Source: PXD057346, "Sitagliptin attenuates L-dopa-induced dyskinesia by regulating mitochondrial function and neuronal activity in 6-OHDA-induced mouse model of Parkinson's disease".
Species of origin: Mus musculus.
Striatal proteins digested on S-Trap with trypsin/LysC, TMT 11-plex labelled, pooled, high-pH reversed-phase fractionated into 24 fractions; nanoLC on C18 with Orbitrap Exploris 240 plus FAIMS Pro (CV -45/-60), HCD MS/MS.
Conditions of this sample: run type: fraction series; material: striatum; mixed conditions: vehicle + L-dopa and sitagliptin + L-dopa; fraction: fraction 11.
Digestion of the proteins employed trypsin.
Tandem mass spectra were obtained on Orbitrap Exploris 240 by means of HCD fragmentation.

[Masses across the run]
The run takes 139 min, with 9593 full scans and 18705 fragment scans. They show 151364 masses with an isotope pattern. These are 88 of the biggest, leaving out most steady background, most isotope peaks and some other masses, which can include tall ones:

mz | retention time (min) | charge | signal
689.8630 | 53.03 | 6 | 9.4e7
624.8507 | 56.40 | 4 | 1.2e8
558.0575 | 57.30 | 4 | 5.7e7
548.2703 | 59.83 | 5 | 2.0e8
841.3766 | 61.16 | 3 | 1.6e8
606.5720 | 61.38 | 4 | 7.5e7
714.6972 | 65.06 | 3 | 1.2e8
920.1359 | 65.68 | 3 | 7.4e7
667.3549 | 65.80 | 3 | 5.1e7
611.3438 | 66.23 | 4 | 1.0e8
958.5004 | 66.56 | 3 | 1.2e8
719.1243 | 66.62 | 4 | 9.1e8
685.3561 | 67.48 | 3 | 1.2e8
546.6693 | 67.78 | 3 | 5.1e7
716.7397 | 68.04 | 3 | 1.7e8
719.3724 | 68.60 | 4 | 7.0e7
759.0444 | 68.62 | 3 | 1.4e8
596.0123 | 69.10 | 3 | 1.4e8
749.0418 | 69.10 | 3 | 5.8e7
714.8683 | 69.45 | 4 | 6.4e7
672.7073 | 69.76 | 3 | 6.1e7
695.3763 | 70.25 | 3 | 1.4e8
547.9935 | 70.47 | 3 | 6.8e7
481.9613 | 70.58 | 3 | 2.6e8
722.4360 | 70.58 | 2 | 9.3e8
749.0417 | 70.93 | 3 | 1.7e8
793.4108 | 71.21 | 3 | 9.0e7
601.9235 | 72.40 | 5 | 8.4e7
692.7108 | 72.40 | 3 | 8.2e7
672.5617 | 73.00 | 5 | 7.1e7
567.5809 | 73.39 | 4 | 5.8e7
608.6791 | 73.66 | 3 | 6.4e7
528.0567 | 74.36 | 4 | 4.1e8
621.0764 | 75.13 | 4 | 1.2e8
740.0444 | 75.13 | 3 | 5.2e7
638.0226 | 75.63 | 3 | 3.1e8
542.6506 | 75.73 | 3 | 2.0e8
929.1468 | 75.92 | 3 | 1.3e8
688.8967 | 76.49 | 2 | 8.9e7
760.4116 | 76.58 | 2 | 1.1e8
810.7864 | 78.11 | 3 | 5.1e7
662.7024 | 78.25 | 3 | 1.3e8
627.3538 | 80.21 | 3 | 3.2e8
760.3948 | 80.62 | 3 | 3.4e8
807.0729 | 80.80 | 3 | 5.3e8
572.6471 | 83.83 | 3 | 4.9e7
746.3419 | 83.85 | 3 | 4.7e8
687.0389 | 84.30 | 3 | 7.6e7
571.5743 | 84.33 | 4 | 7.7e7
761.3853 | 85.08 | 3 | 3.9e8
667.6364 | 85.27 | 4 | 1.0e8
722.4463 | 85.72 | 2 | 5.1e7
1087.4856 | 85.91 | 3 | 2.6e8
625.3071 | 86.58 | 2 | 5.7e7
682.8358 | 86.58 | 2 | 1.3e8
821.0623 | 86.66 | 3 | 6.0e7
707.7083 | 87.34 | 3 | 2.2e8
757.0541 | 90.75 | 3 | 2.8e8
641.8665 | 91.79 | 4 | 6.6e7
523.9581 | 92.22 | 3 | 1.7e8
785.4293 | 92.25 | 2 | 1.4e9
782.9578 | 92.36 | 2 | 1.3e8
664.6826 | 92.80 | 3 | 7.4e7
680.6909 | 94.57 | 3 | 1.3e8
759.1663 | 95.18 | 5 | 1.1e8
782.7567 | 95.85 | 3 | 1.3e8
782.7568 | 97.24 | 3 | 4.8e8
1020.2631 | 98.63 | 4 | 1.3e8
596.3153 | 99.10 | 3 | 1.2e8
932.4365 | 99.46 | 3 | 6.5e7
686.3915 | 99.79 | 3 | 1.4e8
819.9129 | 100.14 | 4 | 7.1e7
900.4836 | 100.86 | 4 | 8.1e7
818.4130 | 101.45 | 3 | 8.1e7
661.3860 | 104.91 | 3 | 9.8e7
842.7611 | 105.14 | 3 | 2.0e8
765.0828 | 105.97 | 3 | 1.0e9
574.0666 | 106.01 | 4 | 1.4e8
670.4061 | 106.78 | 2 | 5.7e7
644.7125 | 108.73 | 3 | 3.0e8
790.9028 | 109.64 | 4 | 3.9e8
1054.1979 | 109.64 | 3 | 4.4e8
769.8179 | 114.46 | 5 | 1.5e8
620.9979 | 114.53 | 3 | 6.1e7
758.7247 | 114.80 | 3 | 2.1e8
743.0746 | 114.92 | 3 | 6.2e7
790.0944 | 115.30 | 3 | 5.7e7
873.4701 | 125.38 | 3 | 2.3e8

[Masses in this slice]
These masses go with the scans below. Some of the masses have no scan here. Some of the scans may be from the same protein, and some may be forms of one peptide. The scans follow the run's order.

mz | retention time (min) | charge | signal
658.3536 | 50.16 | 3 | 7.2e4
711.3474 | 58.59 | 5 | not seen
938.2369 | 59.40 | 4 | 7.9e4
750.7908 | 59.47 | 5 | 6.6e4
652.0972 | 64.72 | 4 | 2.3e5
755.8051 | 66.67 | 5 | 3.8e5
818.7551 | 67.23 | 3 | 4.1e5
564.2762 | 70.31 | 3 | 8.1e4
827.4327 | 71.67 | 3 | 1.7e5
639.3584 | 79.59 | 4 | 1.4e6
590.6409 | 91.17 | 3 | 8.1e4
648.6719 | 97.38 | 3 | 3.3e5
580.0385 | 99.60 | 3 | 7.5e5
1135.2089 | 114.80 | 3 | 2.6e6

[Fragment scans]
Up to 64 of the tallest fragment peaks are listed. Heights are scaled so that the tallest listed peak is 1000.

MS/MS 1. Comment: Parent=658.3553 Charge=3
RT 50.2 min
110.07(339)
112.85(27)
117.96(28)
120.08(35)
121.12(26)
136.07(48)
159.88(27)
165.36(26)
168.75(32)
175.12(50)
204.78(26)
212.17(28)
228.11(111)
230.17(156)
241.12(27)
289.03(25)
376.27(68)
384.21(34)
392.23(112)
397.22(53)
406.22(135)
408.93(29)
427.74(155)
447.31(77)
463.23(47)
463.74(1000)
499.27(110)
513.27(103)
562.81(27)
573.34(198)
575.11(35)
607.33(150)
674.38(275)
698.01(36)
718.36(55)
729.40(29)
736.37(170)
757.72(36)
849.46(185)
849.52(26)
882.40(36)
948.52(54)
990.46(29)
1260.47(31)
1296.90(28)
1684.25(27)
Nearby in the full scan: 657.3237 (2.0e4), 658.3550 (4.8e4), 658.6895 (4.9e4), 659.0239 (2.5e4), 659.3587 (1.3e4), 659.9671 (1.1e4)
Leading candidate: [TMT6plex]-TLETHDVVIEC[Carbamidomethyl]AK[TMT6plex]
Confidence: very strong
Identified fragments: 376.27: y1, 447.31: y2, 607.33: y3, 736.37: y4, 849.46: y5, 948.52: y6, 573.34: b3, 674.38: b4, 406.22: b5²⁺, 463.74: b6²⁺, 513.27: b7²⁺, 562.81: b8²⁺, 718.36: y4-H2O, 397.22: b5-H2O²⁺, 110.07: imm H, 230.17: cleaved tag

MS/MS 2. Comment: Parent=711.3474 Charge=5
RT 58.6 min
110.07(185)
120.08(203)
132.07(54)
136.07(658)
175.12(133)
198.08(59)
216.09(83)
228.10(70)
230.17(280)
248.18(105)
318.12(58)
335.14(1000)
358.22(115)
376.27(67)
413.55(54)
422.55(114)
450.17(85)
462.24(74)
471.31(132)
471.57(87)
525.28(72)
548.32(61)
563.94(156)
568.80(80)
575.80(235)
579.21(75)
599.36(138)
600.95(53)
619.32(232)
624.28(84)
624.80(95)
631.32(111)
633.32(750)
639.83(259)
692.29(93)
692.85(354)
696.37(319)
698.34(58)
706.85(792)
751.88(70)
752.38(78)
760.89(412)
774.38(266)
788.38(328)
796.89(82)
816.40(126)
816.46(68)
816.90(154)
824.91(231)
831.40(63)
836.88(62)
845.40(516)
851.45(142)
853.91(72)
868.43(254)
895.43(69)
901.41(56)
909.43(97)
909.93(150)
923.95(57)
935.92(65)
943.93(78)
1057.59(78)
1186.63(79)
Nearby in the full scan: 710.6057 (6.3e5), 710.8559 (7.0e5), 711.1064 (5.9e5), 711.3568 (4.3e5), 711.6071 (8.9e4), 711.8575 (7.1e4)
Leading candidate: [TMT6plex]-QLQHDREEFYNQSQELQTK[TMT6plex]LEDC[Carbamidomethyl]R
Confidence: very strong
Identified fragments: 175.12: y1, 335.14: y2, 450.17: y3, 579.21: y4, 692.29: y5, 525.28: y6²⁺, 575.80: y7²⁺, 639.83: y8²⁺, 696.37: y9²⁺, 760.89: y10²⁺, 824.91: y11²⁺, 868.43: y12²⁺, 358.22: b1, 471.31: b2, 599.36: b3, 851.45: b5, 568.80: b7²⁺, 633.32: b8²⁺, 422.55: b8³⁺, 706.85: b9²⁺, 471.57: b9³⁺, 788.38: b10²⁺, 845.40: b11²⁺, 563.94: b11³⁺, 909.43: b12²⁺, 318.12: y2-NH3, 631.32: y8-NH3²⁺, 751.88: y10-H2O²⁺, 816.40: y11-NH3²⁺, 923.95: y13-NH3²⁺, 624.80: b8-NH3²⁺, 698.34: b9-NH3²⁺, 836.88: b11-NH3²⁺, 943.93: b13-H2O²⁺, 198.08: internal QS-H2O, 216.09: internal QS, 110.07: imm H, 120.08: imm F, 136.07: imm Y, 230.17: cleaved tag, 752.38: y10-H2O²⁺ M+1, 816.90: y11-NH3²⁺ M+1, 909.93: b12²⁺ M+1

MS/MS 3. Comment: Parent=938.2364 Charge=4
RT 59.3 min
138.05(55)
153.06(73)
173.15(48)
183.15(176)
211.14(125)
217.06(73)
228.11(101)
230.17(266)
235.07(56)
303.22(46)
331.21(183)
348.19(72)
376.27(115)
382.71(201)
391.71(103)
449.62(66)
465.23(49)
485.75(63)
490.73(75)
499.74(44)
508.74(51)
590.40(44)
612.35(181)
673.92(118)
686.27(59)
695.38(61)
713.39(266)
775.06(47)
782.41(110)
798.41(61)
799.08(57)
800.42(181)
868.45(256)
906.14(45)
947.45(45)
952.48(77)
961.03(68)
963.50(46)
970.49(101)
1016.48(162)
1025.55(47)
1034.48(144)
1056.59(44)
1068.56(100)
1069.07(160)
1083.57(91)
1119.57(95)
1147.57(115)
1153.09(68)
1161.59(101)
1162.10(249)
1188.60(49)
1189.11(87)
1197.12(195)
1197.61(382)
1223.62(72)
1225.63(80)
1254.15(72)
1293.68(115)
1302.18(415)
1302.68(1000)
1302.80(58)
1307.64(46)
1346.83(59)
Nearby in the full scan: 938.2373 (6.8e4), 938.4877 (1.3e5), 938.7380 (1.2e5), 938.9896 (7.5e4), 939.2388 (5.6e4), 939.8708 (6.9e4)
Leading candidate: [TMT6plex]-TPPSTSM[Oxidation]SIPIAGESESLEEDRK[TMT6plex]GGETLK[TMT6plex]
Confidence: strong
Identified fragments: 376.27: y1, 590.40: y3, 1346.83: y8, 673.92: y8²⁺, 449.62: y8³⁺, 1068.56: y15²⁺, 1161.59: y17²⁺, 1197.12: y18²⁺, 798.41: y18³⁺, 1302.18: y20²⁺, 868.45: y20³⁺, 906.14: y21³⁺, 331.21: b1, 612.35: b4, 713.39: b5, 800.42: b6, 947.45: b7, 1034.48: b8, 1147.57: b9, 1153.09: y17-NH3²⁺, 1188.60: y18-NH3²⁺, 695.38: b5-H2O, 782.41: b6-H2O, 970.49: b8-CH4SO, 1016.48: b8-H2O, 1083.57: b9-CH4SO, 303.22: a1, 1119.57: a9, 183.15: internal IP-CO, 211.14: internal IP, 217.06: internal SM[Oxidation]-H2O, 235.07: internal SM[Oxidation], 230.17: cleaved tag, 1069.07: y15²⁺ M+1, 1162.10: y17²⁺ M+1, 1189.11: y18-NH3²⁺ M+1, 1197.61: y18²⁺ M+1, 1302.68: y20²⁺ M+1

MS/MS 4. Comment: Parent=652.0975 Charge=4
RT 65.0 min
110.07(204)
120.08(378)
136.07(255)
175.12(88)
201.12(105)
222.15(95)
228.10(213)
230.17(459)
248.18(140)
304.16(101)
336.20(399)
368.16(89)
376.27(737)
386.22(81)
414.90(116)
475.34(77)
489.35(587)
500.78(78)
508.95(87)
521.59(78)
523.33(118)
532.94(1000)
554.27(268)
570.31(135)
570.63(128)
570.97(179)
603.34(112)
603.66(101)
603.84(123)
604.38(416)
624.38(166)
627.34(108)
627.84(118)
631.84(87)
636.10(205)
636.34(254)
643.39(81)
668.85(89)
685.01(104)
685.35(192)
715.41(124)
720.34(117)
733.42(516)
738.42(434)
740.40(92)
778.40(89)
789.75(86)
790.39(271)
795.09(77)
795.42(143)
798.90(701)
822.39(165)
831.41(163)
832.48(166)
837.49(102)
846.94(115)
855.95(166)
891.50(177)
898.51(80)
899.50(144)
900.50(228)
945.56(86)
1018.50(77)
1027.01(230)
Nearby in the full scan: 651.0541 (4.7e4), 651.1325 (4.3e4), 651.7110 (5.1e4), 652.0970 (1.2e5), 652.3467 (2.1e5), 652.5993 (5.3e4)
Leading candidate: [TMT6plex]-GRLDSELRNM[Oxidation]QDLVEDLK[TMT6plex]
Confidence: very strong
Identified fragments: 376.27: y1, 489.35: y2, 604.38: y3, 733.42: y4, 832.48: y5, 945.56: y6, 222.15: b2²⁺, 336.20: b4²⁺, 500.78: b7²⁺, 386.22: b8³⁺, 554.27: b12³⁺, 715.41: y4-H2O, 570.31: b8-NH3²⁺, 627.34: b9-NH3²⁺, 822.39: b12-NH3²⁺, 636.10: p-CH4SO⁴⁺, 230.17: cleaved tag, 627.84: b9-NH3²⁺ M+1, 636.34: p-CH4SO⁴⁺ M+1

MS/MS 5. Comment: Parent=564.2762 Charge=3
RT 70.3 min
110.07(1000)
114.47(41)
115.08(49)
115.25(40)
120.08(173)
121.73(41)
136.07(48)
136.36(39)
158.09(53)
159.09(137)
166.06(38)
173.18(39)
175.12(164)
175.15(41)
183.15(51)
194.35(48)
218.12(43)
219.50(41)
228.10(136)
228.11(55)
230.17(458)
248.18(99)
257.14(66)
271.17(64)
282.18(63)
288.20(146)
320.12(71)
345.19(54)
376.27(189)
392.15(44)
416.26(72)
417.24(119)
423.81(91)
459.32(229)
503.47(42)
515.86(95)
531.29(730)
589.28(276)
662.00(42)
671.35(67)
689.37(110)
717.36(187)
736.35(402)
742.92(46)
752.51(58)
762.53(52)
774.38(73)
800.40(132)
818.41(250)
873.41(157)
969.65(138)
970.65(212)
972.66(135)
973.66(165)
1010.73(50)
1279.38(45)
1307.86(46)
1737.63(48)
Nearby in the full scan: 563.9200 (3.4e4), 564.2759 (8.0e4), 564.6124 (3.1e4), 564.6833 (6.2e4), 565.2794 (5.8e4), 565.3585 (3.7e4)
Leading candidate: [TMT6plex]-SVDWTHFGDELR
Confidence: very strong
Identified fragments: 175.12: y1, 288.20: y2, 417.24: y3, 589.28: y5, 736.35: y6, 873.41: y7, 416.26: b2, 531.29: b3, 717.36: b4, 818.41: b5, 158.09: y1-NH3, 271.17: y2-NH3, 800.40: b5-H2O, 689.37: a4, 320.12: internal FGD, 110.07: imm H, 120.08: imm F, 159.09: imm W, 230.17: cleaved tag

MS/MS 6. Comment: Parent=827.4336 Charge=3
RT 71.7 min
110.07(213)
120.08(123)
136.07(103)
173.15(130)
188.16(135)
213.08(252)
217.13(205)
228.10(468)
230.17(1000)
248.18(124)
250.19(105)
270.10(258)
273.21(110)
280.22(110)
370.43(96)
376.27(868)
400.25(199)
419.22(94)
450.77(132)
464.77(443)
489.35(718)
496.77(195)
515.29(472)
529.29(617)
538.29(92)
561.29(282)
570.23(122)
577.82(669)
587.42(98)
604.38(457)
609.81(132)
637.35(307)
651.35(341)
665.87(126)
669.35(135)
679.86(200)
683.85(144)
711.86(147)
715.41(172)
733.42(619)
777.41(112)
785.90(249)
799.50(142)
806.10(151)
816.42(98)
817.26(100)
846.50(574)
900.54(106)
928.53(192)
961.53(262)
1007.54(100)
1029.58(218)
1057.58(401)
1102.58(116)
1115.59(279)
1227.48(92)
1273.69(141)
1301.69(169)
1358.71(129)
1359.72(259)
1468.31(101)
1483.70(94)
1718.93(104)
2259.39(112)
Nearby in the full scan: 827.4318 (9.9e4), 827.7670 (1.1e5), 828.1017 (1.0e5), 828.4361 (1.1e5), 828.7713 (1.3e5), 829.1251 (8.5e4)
Leading candidate: [TMT6plex]-K[TMT6plex]M[Oxidation]EEEPFGPDLEDLK[TMT6plex]
Confidence: very strong
Identified fragments: 376.27: y1, 489.35: y2, 604.38: y3, 733.42: y4, 846.50: y5, 961.53: y6, 1115.59: y8, 1359.72: y10, 587.42: b1, 496.77: b4²⁺, 561.29: b5²⁺, 609.81: b6²⁺, 711.86: b8²⁺, 715.41: y4-H2O, 799.50: b3-CH4SO, 928.53: b4-CH4SO, 1057.58: b5-CH4SO, 1301.69: b7-CH4SO, 1358.71: b8-CH4SO, 806.10: p-CH4SO³⁺, 270.10: internal GPD, 570.23: internal PDLED, 120.08: imm F, 230.17: cleaved tag

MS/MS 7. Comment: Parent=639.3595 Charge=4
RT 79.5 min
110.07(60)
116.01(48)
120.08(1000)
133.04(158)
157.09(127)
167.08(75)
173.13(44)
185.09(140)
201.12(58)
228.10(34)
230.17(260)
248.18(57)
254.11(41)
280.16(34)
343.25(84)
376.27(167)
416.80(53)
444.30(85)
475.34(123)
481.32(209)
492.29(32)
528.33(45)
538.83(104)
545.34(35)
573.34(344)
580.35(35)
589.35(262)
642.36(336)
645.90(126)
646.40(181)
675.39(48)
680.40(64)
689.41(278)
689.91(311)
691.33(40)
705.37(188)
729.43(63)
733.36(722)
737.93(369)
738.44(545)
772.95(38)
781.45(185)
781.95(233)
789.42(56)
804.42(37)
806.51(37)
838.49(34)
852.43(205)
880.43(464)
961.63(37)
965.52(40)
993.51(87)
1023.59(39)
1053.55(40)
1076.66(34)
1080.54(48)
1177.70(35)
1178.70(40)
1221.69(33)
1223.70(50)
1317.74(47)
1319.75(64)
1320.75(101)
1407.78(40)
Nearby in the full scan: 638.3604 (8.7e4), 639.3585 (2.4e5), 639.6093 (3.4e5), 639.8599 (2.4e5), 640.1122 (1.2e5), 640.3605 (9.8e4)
Leading candidate: [TMT6plex]-LTEC[Carbamidomethyl]FLSPSLTDEK[TMT6plex]VK[TMT6plex]
Confidence: very strong
Identified fragments: 376.27: y1, 475.34: y2, 416.80: y3²⁺, 961.63: y4, 481.32: y4²⁺, 1076.66: y5, 538.83: y5²⁺, 1177.70: y6, 589.35: y6²⁺, 645.90: y7²⁺, 689.41: y8²⁺, 737.93: y9²⁺, 492.29: y9³⁺, 781.45: y10²⁺, 343.25: b1, 444.30: b2, 573.34: b3, 733.36: b4, 880.43: b5, 993.51: b6, 1080.54: b7, 580.35: y6-H2O²⁺, 680.40: y8-H2O²⁺, 545.34: a3, 705.37: a4, 852.43: a5, 965.52: a6, 157.09: internal SP-CO, 167.08: internal SP-H2O, 173.13: internal LS-CO, 185.09: internal SP, 201.12: internal LS, 120.08: imm F, 133.04: imm C(cam), 230.17: cleaved tag, 646.40: y7²⁺ M+1, 689.91: y8²⁺ M+1, 738.44: y9²⁺ M+1, 781.95: y10²⁺ M+1, 1178.70: y6 M+1

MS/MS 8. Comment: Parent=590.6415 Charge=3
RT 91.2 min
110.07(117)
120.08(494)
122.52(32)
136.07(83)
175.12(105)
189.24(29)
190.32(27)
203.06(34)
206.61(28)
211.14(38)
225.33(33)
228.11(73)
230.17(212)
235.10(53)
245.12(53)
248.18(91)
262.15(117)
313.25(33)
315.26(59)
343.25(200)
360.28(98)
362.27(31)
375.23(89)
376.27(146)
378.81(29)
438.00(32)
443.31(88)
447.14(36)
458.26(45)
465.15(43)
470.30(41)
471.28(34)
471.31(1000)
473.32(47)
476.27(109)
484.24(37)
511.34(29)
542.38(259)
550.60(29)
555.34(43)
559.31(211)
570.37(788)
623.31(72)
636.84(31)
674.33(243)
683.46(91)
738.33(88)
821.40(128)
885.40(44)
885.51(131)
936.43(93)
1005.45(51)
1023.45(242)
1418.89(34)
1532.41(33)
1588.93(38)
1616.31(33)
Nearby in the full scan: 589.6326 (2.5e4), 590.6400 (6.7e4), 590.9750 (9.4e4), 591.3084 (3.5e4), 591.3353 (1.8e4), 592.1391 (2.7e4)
Leading candidate: [TMT6plex]-LQVISDFDM[Oxidation]TLSR
Confidence: very strong
Identified fragments: 175.12: y1, 262.15: y2, 375.23: y3, 476.27: y4, 623.31: y5, 738.33: y6, 885.40: y7, 343.25: b1, 471.31: b2, 570.37: b3, 683.46: b4, 885.51: b6, 245.12: y2-NH3, 458.26: y4-H2O, 559.31: y5-CH4SO, 674.33: y6-CH4SO, 821.40: y7-CH4SO, 936.43: y8-CH4SO, 1023.45: y9-CH4SO, 315.26: a1, 443.31: a2, 542.38: a3, 203.06: internal SD, 465.15: internal SDFD, 120.08: imm F, 230.17: cleaved tag

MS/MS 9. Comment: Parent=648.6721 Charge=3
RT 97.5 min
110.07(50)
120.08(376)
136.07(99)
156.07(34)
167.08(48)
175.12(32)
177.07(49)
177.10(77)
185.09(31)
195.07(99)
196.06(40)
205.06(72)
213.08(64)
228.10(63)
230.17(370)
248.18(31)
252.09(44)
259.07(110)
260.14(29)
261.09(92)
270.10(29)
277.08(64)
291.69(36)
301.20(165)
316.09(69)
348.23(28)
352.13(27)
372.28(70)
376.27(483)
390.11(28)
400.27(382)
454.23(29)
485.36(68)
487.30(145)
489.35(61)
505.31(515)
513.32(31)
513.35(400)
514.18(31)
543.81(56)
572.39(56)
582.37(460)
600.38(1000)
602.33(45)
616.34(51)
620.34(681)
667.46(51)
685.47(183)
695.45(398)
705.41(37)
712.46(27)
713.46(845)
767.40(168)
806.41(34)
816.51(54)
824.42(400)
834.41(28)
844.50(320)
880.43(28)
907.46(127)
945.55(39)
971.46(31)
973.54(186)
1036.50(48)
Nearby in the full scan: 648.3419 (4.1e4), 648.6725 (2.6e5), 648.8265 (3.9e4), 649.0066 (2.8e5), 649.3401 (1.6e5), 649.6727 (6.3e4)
Leading candidate: [TMT6plex]-AVISLMEM[Oxidation]GFDEK[TMT6plex]
Confidence: very strong
Identified fragments: 376.27: y1, 505.31: y2, 620.34: y3, 767.40: y4, 824.42: y5, 971.46: y6, 301.20: b1, 400.27: b2, 513.35: b3, 600.38: b4, 713.46: b5, 844.50: b6, 973.54: b7, 487.30: y2-H2O, 602.33: y3-H2O, 806.41: y5-H2O, 907.46: y6-CH4SO, 1036.50: y7-CH4SO, 582.37: b4-H2O, 695.45: b5-H2O, 372.28: a2, 485.36: a3, 572.39: a4, 685.47: a5, 816.51: a6, 945.55: a7, 177.07: internal M[Oxidation]G-CO, 205.06: internal M[Oxidation]G, 259.07: internal EM[Oxidation]-H2O, 261.09: internal ME, 277.08: internal EM[Oxidation], 352.13: internal M[Oxidation]GF, 120.08: imm F, 230.17: cleaved tag

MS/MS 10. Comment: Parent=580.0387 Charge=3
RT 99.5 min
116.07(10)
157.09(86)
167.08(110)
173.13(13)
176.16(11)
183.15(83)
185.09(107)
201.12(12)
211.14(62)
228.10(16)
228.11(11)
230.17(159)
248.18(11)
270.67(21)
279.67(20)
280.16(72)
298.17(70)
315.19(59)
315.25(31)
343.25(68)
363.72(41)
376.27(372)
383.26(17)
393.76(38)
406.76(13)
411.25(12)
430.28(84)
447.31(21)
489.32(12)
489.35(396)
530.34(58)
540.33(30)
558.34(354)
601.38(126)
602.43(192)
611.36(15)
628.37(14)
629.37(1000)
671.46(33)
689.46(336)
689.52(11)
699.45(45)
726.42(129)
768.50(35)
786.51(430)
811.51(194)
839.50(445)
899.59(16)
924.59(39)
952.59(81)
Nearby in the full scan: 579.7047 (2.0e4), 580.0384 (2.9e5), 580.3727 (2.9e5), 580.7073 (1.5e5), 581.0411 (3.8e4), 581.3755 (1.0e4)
Leading candidate: [TMT6plex]-LSQAPLLPSLLK[TMT6plex]
Confidence: very strong
Identified fragments: 376.27: y1, 489.35: y2, 602.43: y3, 689.46: y4, 786.51: y5, 393.76: y5²⁺, 899.59: y6, 343.25: b1, 430.28: b2, 558.34: b3, 629.37: b4, 726.42: b5, 839.50: b6, 952.59: b7, 671.46: y4-H2O, 768.50: y5-H2O, 540.33: b3-H2O, 611.36: b4-H2O, 315.25: a1, 530.34: a3, 601.38: a4, 811.51: a6, 924.59: a7, 157.09: internal PS-CO, 167.08: internal PS-H2O, 173.13: internal SL-CO, 183.15: internal PL-CO, 185.09: internal PS, 201.12: internal SL, 211.14: internal PL, 280.16: internal LPS-H2O, 298.17: internal LPS, 411.25: internal LLPS, 230.17: cleaved tag

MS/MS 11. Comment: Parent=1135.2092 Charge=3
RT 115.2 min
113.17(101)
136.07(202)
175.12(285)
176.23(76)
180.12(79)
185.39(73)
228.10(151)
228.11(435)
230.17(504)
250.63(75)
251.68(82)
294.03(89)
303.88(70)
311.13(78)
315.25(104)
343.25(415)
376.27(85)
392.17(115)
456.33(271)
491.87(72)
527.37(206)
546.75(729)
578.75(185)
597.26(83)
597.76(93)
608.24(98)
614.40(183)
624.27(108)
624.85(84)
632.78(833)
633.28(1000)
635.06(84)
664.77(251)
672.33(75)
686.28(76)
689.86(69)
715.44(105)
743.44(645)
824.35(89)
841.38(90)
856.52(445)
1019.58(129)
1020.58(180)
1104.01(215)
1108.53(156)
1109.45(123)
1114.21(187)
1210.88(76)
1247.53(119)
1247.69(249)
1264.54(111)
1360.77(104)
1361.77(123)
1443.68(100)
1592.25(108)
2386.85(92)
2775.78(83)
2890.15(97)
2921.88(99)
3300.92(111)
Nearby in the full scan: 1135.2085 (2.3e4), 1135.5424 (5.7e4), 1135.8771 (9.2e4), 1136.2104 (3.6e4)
Leading candidate: [TMT6plex]-LLASEIYDILQSSNLADGDSFNEM[Oxidation]NSRR
Confidence: strong
Identified fragments: 175.12: y1, 578.75: y9²⁺, 664.77: y11²⁺, 343.25: b1, 456.33: b2, 527.37: b3, 614.40: b4, 743.44: b5, 856.52: b6, 1019.58: b7, 1247.69: b9, 1360.77: b10, 546.75: y9-CH4SO²⁺, 1264.54: y11-CH4SO, 632.78: y11-CH4SO²⁺, 315.25: a1, 715.44: a5, 392.17: internal IYD, 136.07: imm Y, 230.17: cleaved tag, 633.28: y11-CH4SO²⁺ M+1, 1361.77: b10 M+1

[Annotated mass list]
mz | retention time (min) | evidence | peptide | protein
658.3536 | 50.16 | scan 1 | [TMT6plex]-TLETHDVVIEC[Carbamidomethyl]AK[TMT6plex] | Tsc1 (or a close relative)
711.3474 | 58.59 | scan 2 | [TMT6plex]-QLQHDREEFYNQSQELQTK[TMT6plex]LEDC[Carbamidomethyl]R | Tsc1 (or a close relative)
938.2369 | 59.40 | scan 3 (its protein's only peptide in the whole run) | [TMT6plex]-TPPSTSM[Oxidation]SIPIAGESESLEEDRK[TMT6plex]GGETLK[TMT6plex] | Eeig2 (rests on one peptide)
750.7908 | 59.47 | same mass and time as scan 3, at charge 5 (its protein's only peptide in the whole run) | [TMT6plex]-TPPSTSM[Oxidation]SIPIAGESESLEEDRK[TMT6plex]GGETLK[TMT6plex] | Eeig2 (rests on one peptide)
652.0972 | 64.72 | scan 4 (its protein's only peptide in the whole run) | [TMT6plex]-GRLDSELRNM[Oxidation]QDLVEDLK[TMT6plex] | KRT6B of Homo sapiens (or a close relative), a contaminant (rests on one peptide)
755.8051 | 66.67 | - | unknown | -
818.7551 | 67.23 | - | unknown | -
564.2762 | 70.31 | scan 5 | [TMT6plex]-SVDWTHFGDELR | Tsc1
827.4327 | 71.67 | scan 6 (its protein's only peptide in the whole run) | [TMT6plex]-K[TMT6plex]M[Oxidation]EEEPFGPDLEDLK[TMT6plex] | Dmd (rests on one peptide)
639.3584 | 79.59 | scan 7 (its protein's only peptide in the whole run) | [TMT6plex]-LTEC[Carbamidomethyl]FLSPSLTDEK[TMT6plex]VK[TMT6plex] | Pde10a (or a close relative) (rests on one peptide)
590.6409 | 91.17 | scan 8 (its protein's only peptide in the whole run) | [TMT6plex]-LQVISDFDM[Oxidation]TLSR | Nt5c3b (rests on one peptide)
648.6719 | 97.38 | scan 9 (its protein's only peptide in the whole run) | [TMT6plex]-AVISLMEM[Oxidation]GFDEK[TMT6plex] | Ubac1 (rests on one peptide)
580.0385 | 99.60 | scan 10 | [TMT6plex]-LSQAPLLPSLLK[TMT6plex] | Tsc1 (or a close relative)
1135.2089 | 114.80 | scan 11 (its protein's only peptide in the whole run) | [TMT6plex]-LLASEIYDILQSSNLADGDSFNEM[Oxidation]NSRR | Armc1 (rests on one peptide)

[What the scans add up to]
- Scans 1, 2, 5 and 10: 4 peptides of Isoform 3 of Hamartin (Tsc1, Q9EP53-3). These scans cover residues 107-118, 249-261, 669-680 and 772-795 of its 1155 residues. 3 of the peptides could also come from a close relative.